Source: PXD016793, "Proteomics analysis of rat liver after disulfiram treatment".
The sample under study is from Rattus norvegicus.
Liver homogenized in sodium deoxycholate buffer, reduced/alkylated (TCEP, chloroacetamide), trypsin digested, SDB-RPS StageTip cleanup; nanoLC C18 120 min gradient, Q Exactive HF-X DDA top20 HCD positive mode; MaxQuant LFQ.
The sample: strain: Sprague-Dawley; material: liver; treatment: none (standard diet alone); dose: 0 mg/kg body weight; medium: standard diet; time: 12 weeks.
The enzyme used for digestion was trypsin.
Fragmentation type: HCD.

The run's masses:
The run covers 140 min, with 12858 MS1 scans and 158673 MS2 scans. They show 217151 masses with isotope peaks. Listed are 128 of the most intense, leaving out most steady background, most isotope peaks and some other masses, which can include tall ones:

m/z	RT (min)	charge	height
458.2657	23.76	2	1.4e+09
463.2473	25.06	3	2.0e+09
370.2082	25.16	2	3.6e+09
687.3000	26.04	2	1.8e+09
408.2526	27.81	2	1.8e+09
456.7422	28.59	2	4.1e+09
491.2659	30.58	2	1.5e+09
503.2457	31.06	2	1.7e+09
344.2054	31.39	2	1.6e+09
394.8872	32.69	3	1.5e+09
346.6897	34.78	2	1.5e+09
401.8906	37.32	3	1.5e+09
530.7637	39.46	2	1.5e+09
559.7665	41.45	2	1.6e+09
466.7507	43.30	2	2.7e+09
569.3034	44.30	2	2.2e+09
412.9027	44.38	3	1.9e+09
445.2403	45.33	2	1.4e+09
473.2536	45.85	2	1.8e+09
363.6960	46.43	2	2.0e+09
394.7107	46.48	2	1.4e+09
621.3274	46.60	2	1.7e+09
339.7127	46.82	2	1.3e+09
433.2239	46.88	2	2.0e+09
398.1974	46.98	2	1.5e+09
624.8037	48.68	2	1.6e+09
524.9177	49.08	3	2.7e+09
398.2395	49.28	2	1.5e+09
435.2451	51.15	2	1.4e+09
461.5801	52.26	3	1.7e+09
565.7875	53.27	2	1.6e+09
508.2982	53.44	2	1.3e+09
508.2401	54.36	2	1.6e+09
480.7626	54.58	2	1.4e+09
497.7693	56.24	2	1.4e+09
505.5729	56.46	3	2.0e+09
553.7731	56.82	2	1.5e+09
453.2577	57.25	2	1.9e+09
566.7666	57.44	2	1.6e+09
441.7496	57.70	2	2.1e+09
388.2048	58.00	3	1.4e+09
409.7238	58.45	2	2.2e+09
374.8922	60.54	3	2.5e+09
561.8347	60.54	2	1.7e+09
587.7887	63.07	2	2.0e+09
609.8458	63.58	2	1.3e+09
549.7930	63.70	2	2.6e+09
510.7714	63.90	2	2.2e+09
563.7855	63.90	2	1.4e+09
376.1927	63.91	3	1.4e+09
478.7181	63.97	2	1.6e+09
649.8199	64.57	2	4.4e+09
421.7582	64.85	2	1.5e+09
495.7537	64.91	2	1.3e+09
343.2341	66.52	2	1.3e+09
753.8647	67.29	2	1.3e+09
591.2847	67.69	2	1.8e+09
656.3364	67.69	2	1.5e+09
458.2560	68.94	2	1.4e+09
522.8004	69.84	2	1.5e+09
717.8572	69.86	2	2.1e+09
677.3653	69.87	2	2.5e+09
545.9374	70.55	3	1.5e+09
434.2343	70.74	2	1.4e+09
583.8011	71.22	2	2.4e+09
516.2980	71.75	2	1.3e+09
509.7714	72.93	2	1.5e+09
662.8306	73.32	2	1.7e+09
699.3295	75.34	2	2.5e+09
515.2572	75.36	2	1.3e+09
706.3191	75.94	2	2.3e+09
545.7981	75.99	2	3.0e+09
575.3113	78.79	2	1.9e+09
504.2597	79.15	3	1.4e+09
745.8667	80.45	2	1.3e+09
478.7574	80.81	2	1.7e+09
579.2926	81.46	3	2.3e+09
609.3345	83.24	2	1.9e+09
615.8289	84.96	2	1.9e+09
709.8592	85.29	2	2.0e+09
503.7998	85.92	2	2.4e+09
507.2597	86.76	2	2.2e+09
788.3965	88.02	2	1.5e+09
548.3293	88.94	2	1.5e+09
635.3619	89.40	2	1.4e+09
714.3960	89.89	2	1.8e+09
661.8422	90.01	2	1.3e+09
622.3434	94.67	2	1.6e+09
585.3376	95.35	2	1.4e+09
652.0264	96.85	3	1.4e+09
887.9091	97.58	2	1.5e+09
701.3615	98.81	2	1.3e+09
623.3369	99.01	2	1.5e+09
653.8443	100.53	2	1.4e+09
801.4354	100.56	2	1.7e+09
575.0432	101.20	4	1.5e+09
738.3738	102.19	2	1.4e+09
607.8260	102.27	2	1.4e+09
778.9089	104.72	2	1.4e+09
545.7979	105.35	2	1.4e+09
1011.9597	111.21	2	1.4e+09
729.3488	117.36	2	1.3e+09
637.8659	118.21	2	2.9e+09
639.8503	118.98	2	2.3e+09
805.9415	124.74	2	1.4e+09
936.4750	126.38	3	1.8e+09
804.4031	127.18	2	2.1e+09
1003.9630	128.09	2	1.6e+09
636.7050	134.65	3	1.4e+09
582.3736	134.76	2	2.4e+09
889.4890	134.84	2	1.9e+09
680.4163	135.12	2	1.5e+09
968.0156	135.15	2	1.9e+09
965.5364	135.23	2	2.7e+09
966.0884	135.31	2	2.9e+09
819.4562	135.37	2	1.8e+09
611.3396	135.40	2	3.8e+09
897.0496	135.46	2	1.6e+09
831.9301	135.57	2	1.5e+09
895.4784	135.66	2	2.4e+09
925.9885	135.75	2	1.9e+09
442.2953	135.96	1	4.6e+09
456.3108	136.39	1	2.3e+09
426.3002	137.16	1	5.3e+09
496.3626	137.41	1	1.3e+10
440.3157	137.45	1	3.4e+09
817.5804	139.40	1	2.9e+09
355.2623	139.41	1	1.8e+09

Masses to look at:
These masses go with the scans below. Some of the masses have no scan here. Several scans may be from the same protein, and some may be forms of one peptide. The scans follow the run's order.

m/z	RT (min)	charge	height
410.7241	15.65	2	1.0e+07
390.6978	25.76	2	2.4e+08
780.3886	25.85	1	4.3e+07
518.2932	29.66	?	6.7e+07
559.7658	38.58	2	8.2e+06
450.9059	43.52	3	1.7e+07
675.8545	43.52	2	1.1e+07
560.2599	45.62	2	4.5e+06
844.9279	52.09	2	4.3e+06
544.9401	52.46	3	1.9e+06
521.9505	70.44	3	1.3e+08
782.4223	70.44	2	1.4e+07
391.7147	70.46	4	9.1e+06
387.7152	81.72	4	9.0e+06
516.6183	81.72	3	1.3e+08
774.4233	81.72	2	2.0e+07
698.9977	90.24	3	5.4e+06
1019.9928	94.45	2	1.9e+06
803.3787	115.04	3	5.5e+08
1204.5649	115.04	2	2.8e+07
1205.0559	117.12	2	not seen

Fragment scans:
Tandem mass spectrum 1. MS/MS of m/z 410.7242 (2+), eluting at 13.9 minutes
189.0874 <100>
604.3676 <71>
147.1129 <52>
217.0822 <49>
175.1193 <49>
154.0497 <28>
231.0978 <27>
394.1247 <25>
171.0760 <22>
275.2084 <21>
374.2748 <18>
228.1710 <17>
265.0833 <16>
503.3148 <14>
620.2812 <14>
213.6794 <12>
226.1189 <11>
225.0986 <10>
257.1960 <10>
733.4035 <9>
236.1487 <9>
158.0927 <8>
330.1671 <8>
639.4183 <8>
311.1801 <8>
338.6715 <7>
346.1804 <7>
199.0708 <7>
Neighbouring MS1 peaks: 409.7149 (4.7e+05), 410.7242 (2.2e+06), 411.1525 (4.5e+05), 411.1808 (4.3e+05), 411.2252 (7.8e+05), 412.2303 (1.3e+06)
Rank 1: SETEVKK, probability 0.99
Ions assigned: 189.0874 is a2; 604.3676 is y5; 147.1129 is y1; 217.0822 is b2; 231.0978 is int ET; 275.2084 is y2; 374.2748 is y3; 228.1710 is int VK; 503.3148 is y4; 257.1960 is y2-18; 733.4035 is y6; 330.1671 is int TEV; 199.0708 is b2-18

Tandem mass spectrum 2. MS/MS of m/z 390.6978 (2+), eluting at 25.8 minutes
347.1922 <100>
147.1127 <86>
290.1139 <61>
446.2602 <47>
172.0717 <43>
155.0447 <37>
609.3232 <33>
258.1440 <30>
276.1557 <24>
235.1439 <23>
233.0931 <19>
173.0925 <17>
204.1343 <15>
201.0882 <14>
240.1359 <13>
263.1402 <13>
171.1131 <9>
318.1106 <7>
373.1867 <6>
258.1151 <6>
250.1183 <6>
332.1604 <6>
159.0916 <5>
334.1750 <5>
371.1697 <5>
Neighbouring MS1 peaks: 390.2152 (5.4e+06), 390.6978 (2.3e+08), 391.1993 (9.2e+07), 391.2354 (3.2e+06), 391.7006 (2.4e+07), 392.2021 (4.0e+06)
Rank 1: GNYVAEK, probability 0.99
Ions assigned: 347.1922 is y3; 147.1127 is y1; 446.2602 is y4; 172.0717 is b2; 155.0447 is b2-17; 609.3232 is y5; 258.1440 is y2-18; 276.1557 is y2; 235.1439 is int YV-28; 173.0925 is int AE-28; 201.0882 is int AE; 263.1402 is int YV; 171.1131 is int VA; 318.1106 is b3-17; 334.1750 is int YVA

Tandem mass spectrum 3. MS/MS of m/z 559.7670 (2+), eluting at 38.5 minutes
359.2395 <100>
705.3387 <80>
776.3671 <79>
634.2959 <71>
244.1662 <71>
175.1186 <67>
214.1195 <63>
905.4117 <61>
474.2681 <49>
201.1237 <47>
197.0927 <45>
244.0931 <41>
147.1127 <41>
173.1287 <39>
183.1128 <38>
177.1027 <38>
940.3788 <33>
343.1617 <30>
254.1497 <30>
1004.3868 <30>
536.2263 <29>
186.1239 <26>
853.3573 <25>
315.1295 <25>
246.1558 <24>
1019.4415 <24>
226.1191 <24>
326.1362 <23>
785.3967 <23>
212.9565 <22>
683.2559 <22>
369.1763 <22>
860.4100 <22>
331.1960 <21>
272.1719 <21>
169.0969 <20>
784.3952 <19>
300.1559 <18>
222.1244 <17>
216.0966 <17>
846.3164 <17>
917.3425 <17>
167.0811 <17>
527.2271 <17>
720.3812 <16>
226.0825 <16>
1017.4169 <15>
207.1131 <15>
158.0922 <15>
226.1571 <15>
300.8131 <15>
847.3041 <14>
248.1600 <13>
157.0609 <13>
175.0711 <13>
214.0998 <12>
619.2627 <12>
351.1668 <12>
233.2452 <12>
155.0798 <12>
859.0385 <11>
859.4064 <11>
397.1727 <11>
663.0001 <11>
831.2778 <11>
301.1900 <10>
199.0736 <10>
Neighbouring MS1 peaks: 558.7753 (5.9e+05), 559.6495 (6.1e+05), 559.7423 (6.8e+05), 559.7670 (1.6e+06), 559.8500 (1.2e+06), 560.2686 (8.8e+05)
Rank 1: VNEAAC[Carbamidomethyl]DIAR, probability 0.99
Ions assigned: 359.2395 is y3; 705.3387 is y6; 776.3671 is y7; 634.2959 is y5; 175.1186 is y1; 214.1195 is b2; 905.4117 is y8; 474.2681 is y4; 197.0927 is b2-17; 244.0931 is int NE; 343.1617 is b3; 186.1239 is a2; 315.1295 is int NEA; 246.1558 is y2; 1019.4415 is y9; 326.1362 is b3-17; 300.1559 is int DIA; 216.0966 is int NE-28; 226.0825 is int NE-18; 158.0922 is y1-17; 397.1727 is b4-17

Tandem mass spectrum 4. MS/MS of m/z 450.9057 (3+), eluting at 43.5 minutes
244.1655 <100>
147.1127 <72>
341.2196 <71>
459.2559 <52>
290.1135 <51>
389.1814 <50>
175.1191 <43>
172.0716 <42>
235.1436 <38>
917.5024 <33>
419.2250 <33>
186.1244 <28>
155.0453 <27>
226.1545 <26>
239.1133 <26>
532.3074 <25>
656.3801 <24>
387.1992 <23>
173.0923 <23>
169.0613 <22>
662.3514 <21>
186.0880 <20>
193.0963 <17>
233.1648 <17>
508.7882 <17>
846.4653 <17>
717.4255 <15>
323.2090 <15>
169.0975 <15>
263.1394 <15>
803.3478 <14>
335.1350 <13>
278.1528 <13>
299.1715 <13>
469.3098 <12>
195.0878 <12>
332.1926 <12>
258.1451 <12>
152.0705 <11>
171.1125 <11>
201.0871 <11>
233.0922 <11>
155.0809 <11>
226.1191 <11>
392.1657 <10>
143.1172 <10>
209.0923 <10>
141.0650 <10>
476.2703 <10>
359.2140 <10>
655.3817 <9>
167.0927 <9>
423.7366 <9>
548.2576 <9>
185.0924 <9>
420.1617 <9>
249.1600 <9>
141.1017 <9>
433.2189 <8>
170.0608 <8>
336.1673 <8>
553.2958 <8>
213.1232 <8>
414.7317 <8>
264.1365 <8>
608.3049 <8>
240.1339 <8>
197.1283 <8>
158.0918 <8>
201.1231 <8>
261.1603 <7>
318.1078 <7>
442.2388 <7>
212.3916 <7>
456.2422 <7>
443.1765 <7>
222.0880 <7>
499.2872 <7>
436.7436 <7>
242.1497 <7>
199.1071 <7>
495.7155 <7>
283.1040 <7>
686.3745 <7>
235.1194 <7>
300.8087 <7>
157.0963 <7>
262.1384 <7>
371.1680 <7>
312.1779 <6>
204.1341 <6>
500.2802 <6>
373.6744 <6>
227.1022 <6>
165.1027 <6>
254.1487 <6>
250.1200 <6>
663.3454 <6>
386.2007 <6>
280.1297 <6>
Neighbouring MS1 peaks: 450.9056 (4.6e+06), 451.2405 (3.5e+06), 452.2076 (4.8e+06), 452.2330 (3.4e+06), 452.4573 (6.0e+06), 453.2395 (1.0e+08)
Relative to scan 2, this peptide measures about 570.31 Da heavier. Recurring here: that scan's b2 and y1. Shifted by that mass: that scan's y2 to 846.4653 (y7 here), y3 to 917.5024 (y8 here).
Rank 1: GNYVAEK[Carbamidomethyl]ISGQK, probability 0.90
Ions assigned: 147.1127 is y1; 459.2559 is y8^2; 172.0716 is b2; 917.5024 is y8; 419.2250 is y4; 155.0453 is b2-17; 532.3074 is y5; 508.7882 is y9^2; 846.4653 is y7; 717.4255 is y6; 335.1350 is b3; 332.1926 is y3; 258.1451 is y2-17; 359.2140 is y6^2; 423.7366 is y7^2; 414.7317 is y7-18^2; 318.1078 is b3-17; 499.2872 is int AEK[Carbamidomethyl]I; 500.2802 is y9-17^2; 386.2007 is int AEK[Carbamidomethyl]

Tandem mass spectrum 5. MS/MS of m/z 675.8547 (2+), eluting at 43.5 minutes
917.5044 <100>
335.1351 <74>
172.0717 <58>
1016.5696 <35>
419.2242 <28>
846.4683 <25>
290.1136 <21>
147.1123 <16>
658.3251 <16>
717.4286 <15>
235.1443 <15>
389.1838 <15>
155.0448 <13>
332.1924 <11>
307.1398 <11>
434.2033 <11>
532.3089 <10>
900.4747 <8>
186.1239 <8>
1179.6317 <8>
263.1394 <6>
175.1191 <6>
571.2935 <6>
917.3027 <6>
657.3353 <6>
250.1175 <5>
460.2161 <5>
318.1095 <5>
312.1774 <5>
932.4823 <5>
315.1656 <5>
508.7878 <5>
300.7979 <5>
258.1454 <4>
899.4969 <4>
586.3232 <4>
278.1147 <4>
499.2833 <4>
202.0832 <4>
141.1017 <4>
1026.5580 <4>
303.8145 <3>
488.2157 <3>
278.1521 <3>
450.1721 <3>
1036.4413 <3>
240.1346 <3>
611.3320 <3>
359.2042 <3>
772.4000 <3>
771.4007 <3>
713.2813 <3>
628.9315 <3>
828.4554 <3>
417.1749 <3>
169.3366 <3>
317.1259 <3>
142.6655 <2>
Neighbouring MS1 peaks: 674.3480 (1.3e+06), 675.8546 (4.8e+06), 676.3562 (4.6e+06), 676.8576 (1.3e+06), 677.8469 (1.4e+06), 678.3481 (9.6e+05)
The same neutral mass as scan 4, at another charge and at about the same time. Shared peaks include that scan's y1, y3, y4, y5, y6, y7, y8 and y9^2.
Rank 1: GNYVAEK[Carbamidomethyl]ISGQK, probability 0.75
Ions assigned: 917.5044 is y8; 335.1351 is b3; 172.0717 is b2; 1016.5696 is y9; 419.2242 is y4; 846.4683 is y7; 147.1123 is y1; 717.4286 is y6; 235.1443 is int YV-28; 155.0448 is b2-17; 332.1924 is y3; 307.1398 is a3; 434.2033 is b4; 532.3089 is y5; 900.4747 is y8-17; 1179.6317 is y10; 263.1394 is int YV; 250.1175 is int NY-28; 318.1095 is b3-17; 932.4823 is b8; 315.1656 is y3-17; 508.7878 is y9^2; 258.1454 is y2-17; 899.4969 is y8-18; 278.1147 is int NY; 499.2833 is int AEK[Carbamidomethyl]I; 488.2157 is b5-17; 828.4554 is y7-18; 417.1749 is b4-17; 317.1259 is b3-18

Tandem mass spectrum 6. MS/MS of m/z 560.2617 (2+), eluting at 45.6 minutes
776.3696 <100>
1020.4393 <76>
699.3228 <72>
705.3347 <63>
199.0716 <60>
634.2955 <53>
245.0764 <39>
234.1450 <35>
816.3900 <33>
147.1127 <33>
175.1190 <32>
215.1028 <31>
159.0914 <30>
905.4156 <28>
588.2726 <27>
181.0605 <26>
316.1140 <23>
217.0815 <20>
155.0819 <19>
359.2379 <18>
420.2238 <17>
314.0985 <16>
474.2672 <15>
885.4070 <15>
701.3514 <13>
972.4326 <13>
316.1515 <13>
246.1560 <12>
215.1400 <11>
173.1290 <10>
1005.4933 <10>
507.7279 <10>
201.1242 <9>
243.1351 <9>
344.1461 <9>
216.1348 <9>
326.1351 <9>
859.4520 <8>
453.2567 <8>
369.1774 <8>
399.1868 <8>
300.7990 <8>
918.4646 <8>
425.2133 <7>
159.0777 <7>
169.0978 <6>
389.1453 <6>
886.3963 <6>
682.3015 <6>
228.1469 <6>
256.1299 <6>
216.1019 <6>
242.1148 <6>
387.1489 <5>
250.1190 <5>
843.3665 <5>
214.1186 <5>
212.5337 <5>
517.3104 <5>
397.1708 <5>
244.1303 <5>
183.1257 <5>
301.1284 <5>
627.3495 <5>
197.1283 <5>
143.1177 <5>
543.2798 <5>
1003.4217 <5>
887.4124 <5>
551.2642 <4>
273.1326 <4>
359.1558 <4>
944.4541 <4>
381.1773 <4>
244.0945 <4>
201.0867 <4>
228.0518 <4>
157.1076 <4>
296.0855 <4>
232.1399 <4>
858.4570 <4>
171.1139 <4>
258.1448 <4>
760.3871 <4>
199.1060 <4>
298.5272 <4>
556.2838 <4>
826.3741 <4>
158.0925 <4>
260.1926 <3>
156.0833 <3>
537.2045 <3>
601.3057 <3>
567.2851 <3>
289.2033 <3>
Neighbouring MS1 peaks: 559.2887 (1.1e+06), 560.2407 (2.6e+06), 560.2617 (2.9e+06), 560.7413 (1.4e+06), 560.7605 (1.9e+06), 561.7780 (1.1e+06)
Relative to scan 3, this peptide measures about 0.99 Da heavier. Shared peaks include that scan's y1, y2, y3, y4, y5, y6, y7 and y8. Moved by the same mass: that scan's b2 to 215.1028, b3 to 344.1461, y9 to 1020.4393.
Rank 1: VN[Deamidated]EAAC[Carbamidomethyl]DIAR, probability 0.99
Ions assigned: 776.3696 is y7; 1020.4393 is y9; 705.3347 is y6; 634.2955 is y5; 175.1190 is y1; 215.1028 is b2; 905.4156 is y8; 316.1140 is int N[Deamidated]EA; 359.2379 is y3; 474.2672 is y4; 316.1515 is a3; 246.1560 is y2; 344.1461 is b3; 326.1351 is b3-18; 228.1469 is y2-18; 387.1489 is int N[Deamidated]EAA; 397.1708 is b4-18; 1003.4217 is y9-17; 887.4124 is y8-18; 157.1076 is y1-18; 158.0925 is y1-17

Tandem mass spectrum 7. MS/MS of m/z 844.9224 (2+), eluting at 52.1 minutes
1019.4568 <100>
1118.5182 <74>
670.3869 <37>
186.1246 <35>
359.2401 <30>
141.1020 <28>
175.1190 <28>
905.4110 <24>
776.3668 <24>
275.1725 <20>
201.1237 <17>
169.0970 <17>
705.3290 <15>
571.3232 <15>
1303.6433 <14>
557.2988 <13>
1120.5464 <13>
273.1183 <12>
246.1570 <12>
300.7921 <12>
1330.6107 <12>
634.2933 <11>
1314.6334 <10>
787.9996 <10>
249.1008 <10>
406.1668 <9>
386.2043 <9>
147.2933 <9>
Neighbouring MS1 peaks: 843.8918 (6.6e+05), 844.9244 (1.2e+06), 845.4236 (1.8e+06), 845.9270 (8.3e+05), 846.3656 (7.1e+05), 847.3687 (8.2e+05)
Relative to scan 3, this peptide measures about 570.31 Da heavier. The peaks in common include scan 3's y1, y2, y3, y5, y6, y7, y8 and y9.
Rank 1: ISGQK[Carbamidomethyl]VNEAAC[Carbamidomethyl]DIAR, probability 0.90
Ions assigned: 1019.4568 is y9; 1118.5182 is y10; 670.3869 is b6; 359.2401 is y3; 175.1190 is y1; 905.4110 is y8; 776.3668 is y7; 201.1237 is b2; 705.3290 is y6; 571.3232 is b5; 1303.6433 is y11; 273.1183 is int SGQ; 246.1570 is y2; 1330.6107 is b12; 634.2933 is y5; 386.2043 is b4

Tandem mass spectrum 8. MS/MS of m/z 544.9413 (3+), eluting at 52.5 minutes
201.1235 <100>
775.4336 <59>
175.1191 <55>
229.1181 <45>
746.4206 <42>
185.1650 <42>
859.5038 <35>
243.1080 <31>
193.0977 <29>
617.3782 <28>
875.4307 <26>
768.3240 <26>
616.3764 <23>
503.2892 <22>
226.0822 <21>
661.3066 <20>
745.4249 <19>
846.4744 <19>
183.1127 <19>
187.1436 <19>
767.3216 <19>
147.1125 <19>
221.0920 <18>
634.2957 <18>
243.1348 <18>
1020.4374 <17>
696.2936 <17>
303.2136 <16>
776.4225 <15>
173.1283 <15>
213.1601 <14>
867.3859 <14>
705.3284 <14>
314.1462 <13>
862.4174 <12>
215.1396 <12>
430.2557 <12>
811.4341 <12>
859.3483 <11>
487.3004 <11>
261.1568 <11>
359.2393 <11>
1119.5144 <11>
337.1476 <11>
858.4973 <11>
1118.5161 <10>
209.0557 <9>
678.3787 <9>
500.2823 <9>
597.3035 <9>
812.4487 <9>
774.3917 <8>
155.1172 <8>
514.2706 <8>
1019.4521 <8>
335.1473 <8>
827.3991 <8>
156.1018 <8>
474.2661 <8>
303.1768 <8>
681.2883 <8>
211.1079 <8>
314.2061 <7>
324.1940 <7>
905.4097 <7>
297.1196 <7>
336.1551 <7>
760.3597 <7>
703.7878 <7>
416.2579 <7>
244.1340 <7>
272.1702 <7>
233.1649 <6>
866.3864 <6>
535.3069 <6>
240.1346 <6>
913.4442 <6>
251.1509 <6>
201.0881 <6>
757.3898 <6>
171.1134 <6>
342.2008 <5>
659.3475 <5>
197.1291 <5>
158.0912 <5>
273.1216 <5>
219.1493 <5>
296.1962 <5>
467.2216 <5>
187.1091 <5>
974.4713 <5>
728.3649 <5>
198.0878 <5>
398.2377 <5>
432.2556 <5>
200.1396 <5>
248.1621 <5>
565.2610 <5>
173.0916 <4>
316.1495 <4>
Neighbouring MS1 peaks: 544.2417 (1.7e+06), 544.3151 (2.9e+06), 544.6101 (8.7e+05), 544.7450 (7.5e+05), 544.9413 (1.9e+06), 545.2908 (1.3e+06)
Against scan 7, this peptide measures about 56.03 Da lighter. Recurring here: that scan's b2, y1, y3, y5, y6 and y8.
Rank 1: ISGQKVN[Deamidated]EAAC[Carbamidomethyl]DIAR, probability 0.90; else ISGQ[Deamidated]KVNEAAC[Carbamidomethyl]DIAR, probability 0.05
Ions assigned for the first candidate: 201.1235 is b2; 175.1191 is y1; 183.1127 is b2-18; 634.2957 is y5; 1020.4374 is y9; 173.1283 is a2; 705.3284 is y6; 359.2393 is y3; 1119.5144 is y10; 474.2661 is y4; 905.4097 is y8; 760.3597 is y14^2; 240.1346 is b3-18; 158.0912 is y1-17

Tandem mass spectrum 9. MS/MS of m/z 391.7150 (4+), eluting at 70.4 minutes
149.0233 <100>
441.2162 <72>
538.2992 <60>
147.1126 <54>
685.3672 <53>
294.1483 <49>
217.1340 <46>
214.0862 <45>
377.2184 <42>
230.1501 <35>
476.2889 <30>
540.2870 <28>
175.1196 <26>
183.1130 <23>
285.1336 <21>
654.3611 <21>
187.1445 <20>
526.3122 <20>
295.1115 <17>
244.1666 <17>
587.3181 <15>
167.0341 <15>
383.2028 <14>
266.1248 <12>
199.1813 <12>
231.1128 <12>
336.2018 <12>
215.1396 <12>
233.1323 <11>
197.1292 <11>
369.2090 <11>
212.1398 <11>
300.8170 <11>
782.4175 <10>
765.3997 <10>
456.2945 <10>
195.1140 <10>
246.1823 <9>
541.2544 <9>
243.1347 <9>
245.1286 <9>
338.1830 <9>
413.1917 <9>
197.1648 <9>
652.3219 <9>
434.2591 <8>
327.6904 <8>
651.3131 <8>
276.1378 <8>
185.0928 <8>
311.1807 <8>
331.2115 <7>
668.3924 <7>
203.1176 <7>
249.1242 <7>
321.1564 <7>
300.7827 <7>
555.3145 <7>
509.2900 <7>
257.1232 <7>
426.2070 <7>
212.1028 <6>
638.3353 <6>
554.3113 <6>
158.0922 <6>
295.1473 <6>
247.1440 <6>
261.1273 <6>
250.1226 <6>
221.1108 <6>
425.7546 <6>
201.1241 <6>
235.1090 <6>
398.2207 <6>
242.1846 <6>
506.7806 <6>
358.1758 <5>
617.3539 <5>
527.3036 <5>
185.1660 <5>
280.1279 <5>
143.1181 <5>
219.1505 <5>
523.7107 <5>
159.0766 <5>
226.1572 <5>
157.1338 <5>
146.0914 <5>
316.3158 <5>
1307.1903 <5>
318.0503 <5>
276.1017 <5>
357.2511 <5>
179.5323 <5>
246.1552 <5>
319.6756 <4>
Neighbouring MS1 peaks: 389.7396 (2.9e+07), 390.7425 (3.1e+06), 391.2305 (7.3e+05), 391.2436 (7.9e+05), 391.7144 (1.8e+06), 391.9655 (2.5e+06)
Rank 1: KIFHQQLEVFM[Oxidation]K, probability 0.99
Ions assigned: 441.2162 is y3; 147.1126 is y1; 294.1483 is y2; 377.2184 is y3-64; 230.1501 is y2-64; 476.2889 is y4-64; 540.2870 is y4; 654.3611 is b5; 526.3122 is b4; 383.2028 is b6-17^2; 782.4175 is b6; 765.3997 is b6-17; 541.2544 is int FHQQ; 413.1917 is int FHQ; 327.6904 is b5^2; 651.3131 is y5-18; 276.1378 is y2-18; 509.2900 is b4-17; 221.1108 is y3^2; 398.2207 is int IFH; 242.1846 is b2

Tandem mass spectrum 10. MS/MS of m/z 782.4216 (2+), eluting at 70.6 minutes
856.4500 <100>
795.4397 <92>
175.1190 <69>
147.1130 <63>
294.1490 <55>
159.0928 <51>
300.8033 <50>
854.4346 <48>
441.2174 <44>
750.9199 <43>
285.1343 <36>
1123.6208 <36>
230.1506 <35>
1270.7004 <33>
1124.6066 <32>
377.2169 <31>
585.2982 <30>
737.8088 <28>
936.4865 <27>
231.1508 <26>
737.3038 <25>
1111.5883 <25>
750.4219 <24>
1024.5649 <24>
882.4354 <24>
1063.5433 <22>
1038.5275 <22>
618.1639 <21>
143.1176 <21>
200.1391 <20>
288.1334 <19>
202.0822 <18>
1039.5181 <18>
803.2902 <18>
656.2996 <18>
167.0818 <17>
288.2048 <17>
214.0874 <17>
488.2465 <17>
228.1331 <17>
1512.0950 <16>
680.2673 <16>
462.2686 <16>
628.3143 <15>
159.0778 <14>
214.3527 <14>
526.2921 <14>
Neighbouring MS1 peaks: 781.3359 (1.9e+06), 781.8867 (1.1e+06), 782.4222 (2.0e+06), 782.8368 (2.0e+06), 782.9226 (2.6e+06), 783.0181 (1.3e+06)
The same neutral mass as scan 9, in a different charge state and at about the same time. Shared peaks include scan 9's y1, y2 and y3.
Rank 1: KIFHQQLEVFM[Oxidation]K, probability 0.90
Ions assigned: 147.1130 is y1; 294.1490 is y2; 441.2174 is y3; 750.9199 is p-64^2 iso1; 1123.6208 is b9; 230.1506 is y2-64; 1270.7004 is b10; 377.2169 is y3-64; 1111.5883 is y9-64; 750.4219 is p-64^2; 1024.5649 is b8; 1038.5275 is y8

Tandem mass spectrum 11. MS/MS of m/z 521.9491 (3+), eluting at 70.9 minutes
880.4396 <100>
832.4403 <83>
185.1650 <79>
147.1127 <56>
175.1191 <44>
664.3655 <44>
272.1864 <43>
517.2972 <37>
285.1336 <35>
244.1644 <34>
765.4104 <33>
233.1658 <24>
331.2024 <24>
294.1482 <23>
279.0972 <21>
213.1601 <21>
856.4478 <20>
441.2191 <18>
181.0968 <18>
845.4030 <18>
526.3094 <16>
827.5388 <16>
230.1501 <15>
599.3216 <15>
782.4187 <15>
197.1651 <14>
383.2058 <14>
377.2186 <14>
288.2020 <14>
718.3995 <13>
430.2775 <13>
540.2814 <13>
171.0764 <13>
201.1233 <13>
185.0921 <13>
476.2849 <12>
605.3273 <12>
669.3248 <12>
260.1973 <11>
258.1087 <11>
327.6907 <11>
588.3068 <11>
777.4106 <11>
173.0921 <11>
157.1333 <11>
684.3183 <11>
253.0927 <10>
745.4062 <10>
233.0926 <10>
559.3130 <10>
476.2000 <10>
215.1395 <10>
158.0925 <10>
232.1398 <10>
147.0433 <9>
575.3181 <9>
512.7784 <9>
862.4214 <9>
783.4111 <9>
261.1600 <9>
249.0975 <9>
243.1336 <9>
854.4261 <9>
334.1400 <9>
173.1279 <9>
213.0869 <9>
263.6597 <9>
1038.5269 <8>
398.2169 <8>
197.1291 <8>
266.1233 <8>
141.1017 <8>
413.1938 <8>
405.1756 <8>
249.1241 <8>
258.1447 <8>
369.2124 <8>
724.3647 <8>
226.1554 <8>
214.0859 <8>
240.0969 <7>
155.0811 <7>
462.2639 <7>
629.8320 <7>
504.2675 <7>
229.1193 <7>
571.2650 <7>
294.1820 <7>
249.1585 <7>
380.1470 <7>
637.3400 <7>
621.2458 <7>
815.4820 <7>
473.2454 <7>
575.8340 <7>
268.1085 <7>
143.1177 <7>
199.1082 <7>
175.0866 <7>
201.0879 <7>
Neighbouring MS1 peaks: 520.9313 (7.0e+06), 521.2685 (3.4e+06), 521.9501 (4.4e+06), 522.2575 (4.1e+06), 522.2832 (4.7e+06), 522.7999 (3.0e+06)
Same neutral mass as scan 10, at another charge and at about the same time. Recurring here: scan 10's y1, y2, y3 and y8.
Rank 1: KIFHQQLEVFM[Oxidation]K, probability 0.99
Ions assigned: 147.1127 is y1; 765.4104 is b6-17; 294.1482 is y2; 441.2191 is y3; 526.3094 is b4; 230.1501 is y2-64; 782.4187 is b6; 383.2058 is b6-17^2; 377.2186 is y3-64; 540.2814 is y4; 476.2849 is y4-64; 605.3273 is y5-64; 669.3248 is y5; 327.6907 is b5^2; 588.3068 is y9^2; 512.7784 is b8^2; 263.6597 is b4^2; 1038.5269 is y8; 504.2675 is b8-17^2; 637.3400 is b5-17

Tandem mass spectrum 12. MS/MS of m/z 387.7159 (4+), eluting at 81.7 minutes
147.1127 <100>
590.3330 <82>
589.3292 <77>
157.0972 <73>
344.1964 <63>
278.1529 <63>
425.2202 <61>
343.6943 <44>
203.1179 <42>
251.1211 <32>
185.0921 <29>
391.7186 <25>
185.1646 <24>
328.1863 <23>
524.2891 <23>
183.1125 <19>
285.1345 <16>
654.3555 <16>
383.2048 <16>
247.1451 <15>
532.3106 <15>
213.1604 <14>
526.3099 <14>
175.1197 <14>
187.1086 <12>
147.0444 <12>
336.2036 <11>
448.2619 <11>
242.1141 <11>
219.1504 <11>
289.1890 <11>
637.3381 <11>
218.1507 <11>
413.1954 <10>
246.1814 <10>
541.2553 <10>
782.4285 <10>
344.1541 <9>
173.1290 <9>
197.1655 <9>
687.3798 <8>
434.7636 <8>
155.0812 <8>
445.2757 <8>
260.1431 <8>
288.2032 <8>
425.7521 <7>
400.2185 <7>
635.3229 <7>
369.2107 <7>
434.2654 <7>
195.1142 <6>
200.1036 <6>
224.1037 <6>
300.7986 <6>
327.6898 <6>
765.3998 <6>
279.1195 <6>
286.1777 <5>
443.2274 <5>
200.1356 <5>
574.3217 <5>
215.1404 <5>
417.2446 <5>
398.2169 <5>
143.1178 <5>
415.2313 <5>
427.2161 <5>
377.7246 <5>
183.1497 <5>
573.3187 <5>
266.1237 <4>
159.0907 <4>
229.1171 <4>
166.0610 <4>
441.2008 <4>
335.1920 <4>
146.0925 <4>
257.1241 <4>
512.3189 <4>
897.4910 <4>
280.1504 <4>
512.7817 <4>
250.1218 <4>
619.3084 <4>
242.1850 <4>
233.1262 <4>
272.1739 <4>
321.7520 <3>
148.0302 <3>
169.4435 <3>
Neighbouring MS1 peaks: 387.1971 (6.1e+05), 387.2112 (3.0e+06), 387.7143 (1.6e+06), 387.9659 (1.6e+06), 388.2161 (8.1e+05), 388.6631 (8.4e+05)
Against scan 11, the neutral mass is about 15.99 Da lighter. The peaks in common include that scan's b4, b5^2, b6, b8^2 and y1. Shifted by that mass: scan 11's y2 to 278.1529, y3 to 425.2202, y4 to 524.2891.
Rank 1: KIFHQQLEVFMK, probability 0.99
Ions assigned: 147.1127 is y1; 278.1529 is y2; 425.2202 is y3; 391.7186 is b6^2; 524.2891 is y4; 383.2048 is b6-17^2; 526.3099 is b4; 448.2619 is b7^2; 637.3381 is b5-17; 413.1954 is int FHQ; 782.4285 is b6; 260.1431 is y2-18; 635.3229 is y5-18; 327.6898 is b5^2; 765.3998 is b6-17; 398.2169 is int IFH; 512.7817 is b8^2; 242.1850 is b2

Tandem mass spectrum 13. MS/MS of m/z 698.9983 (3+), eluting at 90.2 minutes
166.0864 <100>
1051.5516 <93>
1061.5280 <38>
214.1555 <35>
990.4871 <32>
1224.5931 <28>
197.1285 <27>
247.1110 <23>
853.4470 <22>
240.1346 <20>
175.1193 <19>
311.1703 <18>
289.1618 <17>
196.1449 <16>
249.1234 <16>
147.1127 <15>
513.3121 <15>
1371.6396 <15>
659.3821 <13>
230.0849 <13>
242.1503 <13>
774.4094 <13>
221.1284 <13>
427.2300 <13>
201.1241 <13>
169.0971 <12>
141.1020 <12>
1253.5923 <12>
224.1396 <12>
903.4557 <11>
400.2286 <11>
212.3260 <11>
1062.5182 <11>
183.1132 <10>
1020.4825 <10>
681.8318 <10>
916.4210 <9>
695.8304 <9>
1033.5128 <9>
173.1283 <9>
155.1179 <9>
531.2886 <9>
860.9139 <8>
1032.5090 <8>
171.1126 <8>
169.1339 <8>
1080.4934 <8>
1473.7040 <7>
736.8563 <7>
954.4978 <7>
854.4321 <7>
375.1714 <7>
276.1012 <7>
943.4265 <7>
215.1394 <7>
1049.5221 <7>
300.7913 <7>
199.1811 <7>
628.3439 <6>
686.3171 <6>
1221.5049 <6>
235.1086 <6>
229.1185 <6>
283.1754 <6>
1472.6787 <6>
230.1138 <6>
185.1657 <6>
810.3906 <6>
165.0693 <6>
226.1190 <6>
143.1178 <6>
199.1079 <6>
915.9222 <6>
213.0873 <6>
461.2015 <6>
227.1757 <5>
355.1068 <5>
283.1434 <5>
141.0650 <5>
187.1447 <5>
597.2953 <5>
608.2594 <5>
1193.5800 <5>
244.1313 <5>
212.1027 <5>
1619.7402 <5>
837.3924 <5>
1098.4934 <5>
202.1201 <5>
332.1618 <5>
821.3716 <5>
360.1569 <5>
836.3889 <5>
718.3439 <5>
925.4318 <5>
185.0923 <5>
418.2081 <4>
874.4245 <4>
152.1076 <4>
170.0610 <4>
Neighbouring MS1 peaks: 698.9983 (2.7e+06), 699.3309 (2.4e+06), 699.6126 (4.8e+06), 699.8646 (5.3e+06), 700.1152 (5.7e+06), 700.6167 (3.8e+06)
Rank 1: VM[Oxidation]QTFTFYASEDKLENR, probability 0.99
Ions assigned: 1061.5280 is y9; 990.4871 is y8; 1224.5931 is y10; 247.1110 is b2; 175.1193 is y1; 311.1703 is b3-64; 289.1618 is y2; 1371.6396 is y11; 659.3821 is y5; 774.4094 is y6; 903.4557 is y7; 183.1132 is b2-64; 916.4210 is y15-17^2; 531.2886 is y4; 860.9139 is y14^2; 736.8563 is y12^2; 375.1714 is b3; 1472.6787 is y12; 810.3906 is y13^2; 915.9222 is y15-18^2; 418.2081 is y3

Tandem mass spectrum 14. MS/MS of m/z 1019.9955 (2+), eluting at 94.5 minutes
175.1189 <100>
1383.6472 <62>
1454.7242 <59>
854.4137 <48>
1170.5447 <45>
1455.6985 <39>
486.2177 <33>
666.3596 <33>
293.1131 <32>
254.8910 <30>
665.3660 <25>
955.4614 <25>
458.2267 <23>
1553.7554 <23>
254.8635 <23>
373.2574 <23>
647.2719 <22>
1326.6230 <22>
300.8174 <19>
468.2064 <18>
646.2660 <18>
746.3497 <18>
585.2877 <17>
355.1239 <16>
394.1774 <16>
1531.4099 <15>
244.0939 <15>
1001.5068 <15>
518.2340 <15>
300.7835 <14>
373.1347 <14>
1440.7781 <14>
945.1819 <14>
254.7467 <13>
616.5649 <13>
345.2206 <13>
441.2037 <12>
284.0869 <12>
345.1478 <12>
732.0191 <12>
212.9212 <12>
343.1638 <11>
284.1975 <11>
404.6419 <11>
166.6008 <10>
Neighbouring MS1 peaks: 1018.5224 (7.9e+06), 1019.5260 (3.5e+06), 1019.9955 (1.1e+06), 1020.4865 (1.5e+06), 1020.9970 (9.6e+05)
Rank 1: EGDALVAGGVSQTPSYLSC[Carbamidomethyl]K, probability 0.90
Ions assigned: 1383.6472 is y13; 854.4137 is y7; 1170.5447 is y10; 486.2177 is b5; 955.4614 is y8; 458.2267 is a5; 1553.7554 is y15; 1326.6230 is y12; 468.2064 is b5-18; 585.2877 is b6; 355.1239 is b4-18; 394.1774 is y3; 244.0939 is int GDA; 373.1347 is b4; 284.0869 is b3-18; 284.1975 is int ALV

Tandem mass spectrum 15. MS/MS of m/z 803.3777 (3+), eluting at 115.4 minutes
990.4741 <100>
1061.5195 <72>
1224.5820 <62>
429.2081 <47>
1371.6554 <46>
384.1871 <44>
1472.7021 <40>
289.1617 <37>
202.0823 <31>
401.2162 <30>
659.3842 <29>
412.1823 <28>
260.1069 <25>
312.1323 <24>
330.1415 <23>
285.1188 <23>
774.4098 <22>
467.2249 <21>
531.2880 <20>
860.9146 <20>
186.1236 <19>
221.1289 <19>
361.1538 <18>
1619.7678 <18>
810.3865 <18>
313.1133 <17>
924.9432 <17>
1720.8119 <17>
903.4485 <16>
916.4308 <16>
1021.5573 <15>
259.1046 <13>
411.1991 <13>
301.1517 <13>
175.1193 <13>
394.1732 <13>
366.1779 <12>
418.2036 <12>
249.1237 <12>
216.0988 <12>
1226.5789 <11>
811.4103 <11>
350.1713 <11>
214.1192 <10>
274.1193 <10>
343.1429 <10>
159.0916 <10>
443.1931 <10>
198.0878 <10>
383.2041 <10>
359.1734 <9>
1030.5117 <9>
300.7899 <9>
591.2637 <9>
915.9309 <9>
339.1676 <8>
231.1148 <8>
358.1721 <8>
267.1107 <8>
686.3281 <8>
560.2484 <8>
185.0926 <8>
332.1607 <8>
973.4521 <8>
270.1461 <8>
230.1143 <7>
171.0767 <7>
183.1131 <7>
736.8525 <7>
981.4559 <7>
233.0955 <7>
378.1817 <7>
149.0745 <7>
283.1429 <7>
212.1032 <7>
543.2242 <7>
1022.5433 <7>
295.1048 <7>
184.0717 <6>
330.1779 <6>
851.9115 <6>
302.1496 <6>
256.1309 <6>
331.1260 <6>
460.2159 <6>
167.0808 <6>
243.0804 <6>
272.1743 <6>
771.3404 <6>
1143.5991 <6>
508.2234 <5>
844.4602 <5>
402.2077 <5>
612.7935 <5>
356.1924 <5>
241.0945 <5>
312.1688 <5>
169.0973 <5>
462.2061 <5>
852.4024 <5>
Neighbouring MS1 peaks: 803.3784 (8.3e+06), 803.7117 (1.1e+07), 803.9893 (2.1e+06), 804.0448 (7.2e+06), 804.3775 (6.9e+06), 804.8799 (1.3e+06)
Relative to scan 13, this peptide measures about 313.14 Da heavier. The peaks in common include scan 13's y8, y9, y10, y11, y12, y12^2, y13^2 and y14^2. Shifted by that mass: that scan's b2 to 560.2484 (b6 here).
Rank 1: AGSNVMQTFTFYASEDKLENR, probability 0.99
Ions assigned: 990.4741 is y8; 1061.5195 is y9; 1224.5820 is y10; 429.2081 is b5; 1371.6554 is y11; 1472.7021 is y12; 289.1617 is y2; 202.0823 is int SN; 401.2162 is a5; 659.3842 is y5; 412.1823 is b5-17; 260.1069 is int MQ; 312.1323 is b4-18; 330.1415 is b4; 774.4098 is y6; 531.2880 is y4; 860.9146 is y14^2; 186.1236 is int NV-28; 221.1289 is int TF-28; 361.1538 is int MQT; 1619.7678 is y13; 810.3865 is y13^2; 313.1133 is b4-17; 924.9432 is y15^2; 1720.8119 is y14; 903.4485 is y7; 916.4308 is y15-17^2; 259.1046 is int GSN; 411.1991 is b5-18; 301.1517 is int SNV; 175.1193 is y1; 418.2036 is y3; 249.1237 is int TF; 216.0988 is b3; 350.1713 is int TFT; 214.1192 is int NV; 343.1429 is int MQT-18; 198.0878 is b3-18; 359.1734 is int VMQ; 915.9309 is y15-18^2; 231.1148 is int VM; 358.1721 is int GSNV; 686.3281 is y11^2; 560.2484 is b6; 332.1607 is int TFT-18; 973.4521 is y8-17; 230.1143 is int QT; 736.8525 is y12^2; 981.4559 is y16-18^2; 212.1032 is int QT-18; 543.2242 is b6-17; 184.0717 is int SN-18; 851.9115 is y14-18^2; 771.3404 is b8-18; 508.2234 is int MQTF; 612.7935 is y10^2; 241.0945 is int GSN-18; 852.4024 is y14-17^2

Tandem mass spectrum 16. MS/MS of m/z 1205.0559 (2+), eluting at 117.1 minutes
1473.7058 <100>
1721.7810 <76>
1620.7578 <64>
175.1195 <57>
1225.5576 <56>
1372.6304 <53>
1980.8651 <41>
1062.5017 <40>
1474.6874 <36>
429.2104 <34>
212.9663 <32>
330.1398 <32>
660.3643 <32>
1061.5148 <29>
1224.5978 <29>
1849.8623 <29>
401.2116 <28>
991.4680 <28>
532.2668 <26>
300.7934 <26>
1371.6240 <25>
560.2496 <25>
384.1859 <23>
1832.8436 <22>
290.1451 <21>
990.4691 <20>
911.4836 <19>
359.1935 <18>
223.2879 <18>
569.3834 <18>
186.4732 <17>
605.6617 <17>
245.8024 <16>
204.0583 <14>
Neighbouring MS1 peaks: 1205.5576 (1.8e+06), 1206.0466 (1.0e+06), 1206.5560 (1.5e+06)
Against scan 15, the neutral mass is about 0.99 Da heavier. Shared peaks include scan 15's b4, b5, b6 and y1. Moved by the same mass: scan 15's y2 to 290.1451, y4 to 532.2668, y5 to 660.3643, y8 to 991.4680, y9 to 1062.5017.
Rank 1: AGSNVMQTFTFYASEDKLEN[Deamidated]R, probability 0.99
Ions assigned: 1473.7058 is y12; 1721.7810 is y14; 1620.7578 is y13; 175.1195 is y1; 1225.5576 is y10; 1372.6304 is y11; 1980.8651 is y16; 1062.5017 is y9; 429.2104 is b5; 330.1398 is b4; 660.3643 is y5; 1849.8623 is y15; 401.2116 is a5; 991.4680 is y8; 532.2668 is y4; 560.2496 is b6; 1832.8436 is y15-17; 290.1451 is y2

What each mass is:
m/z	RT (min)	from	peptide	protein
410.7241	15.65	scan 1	SETEVKK	Bhmt
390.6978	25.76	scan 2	GNYVAEK	Bhmt
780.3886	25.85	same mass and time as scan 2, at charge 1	GNYVAEK	Bhmt
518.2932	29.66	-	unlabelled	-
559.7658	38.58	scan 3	VNEAAC[Carbamidomethyl]DIAR	Bhmt
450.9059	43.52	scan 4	GNYVAEK[Carbamidomethyl]ISGQK	Bhmt
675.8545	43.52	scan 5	GNYVAEK[Carbamidomethyl]ISGQK (uncertain)	Bhmt, if the peptide is right
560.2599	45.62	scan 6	VN[Deamidated]EAAC[Carbamidomethyl]DIAR	Bhmt
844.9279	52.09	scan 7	ISGQK[Carbamidomethyl]VNEAAC[Carbamidomethyl]DIAR	Bhmt
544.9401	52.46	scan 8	ISGQKVN[Deamidated]EAAC[Carbamidomethyl]DIAR (site uncertain)	Bhmt
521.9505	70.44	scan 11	KIFHQQLEVFM[Oxidation]K	Bhmt
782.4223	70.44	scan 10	KIFHQQLEVFM[Oxidation]K	Bhmt
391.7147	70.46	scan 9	KIFHQQLEVFM[Oxidation]K	Bhmt
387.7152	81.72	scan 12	KIFHQQLEVFMK	Bhmt
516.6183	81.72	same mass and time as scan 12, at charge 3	KIFHQQLEVFMK	Bhmt
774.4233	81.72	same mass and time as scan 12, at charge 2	KIFHQQLEVFMK	Bhmt
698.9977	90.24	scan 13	VM[Oxidation]QTFTFYASEDKLENR	Bhmt
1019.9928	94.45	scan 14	EGDALVAGGVSQTPSYLSC[Carbamidomethyl]K	Bhmt
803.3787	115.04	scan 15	AGSNVMQTFTFYASEDKLENR	Bhmt
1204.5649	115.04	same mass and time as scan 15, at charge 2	AGSNVMQTFTFYASEDKLENR	Bhmt
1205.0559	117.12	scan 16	AGSNVMQTFTFYASEDKLEN[Deamidated]R	Bhmt

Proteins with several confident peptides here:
- Scans 1, 2, 3, 4, 6, 7, 8, 9, 10, 11, 12, 13, 14, 15 and 16: 9 peptides of Betaine--homocysteine S-methyltransferase 1 (Bhmt, O09171). These scans cover residues 66-108 and 113-150 of its 407 residues. Scan 5 may belong here too.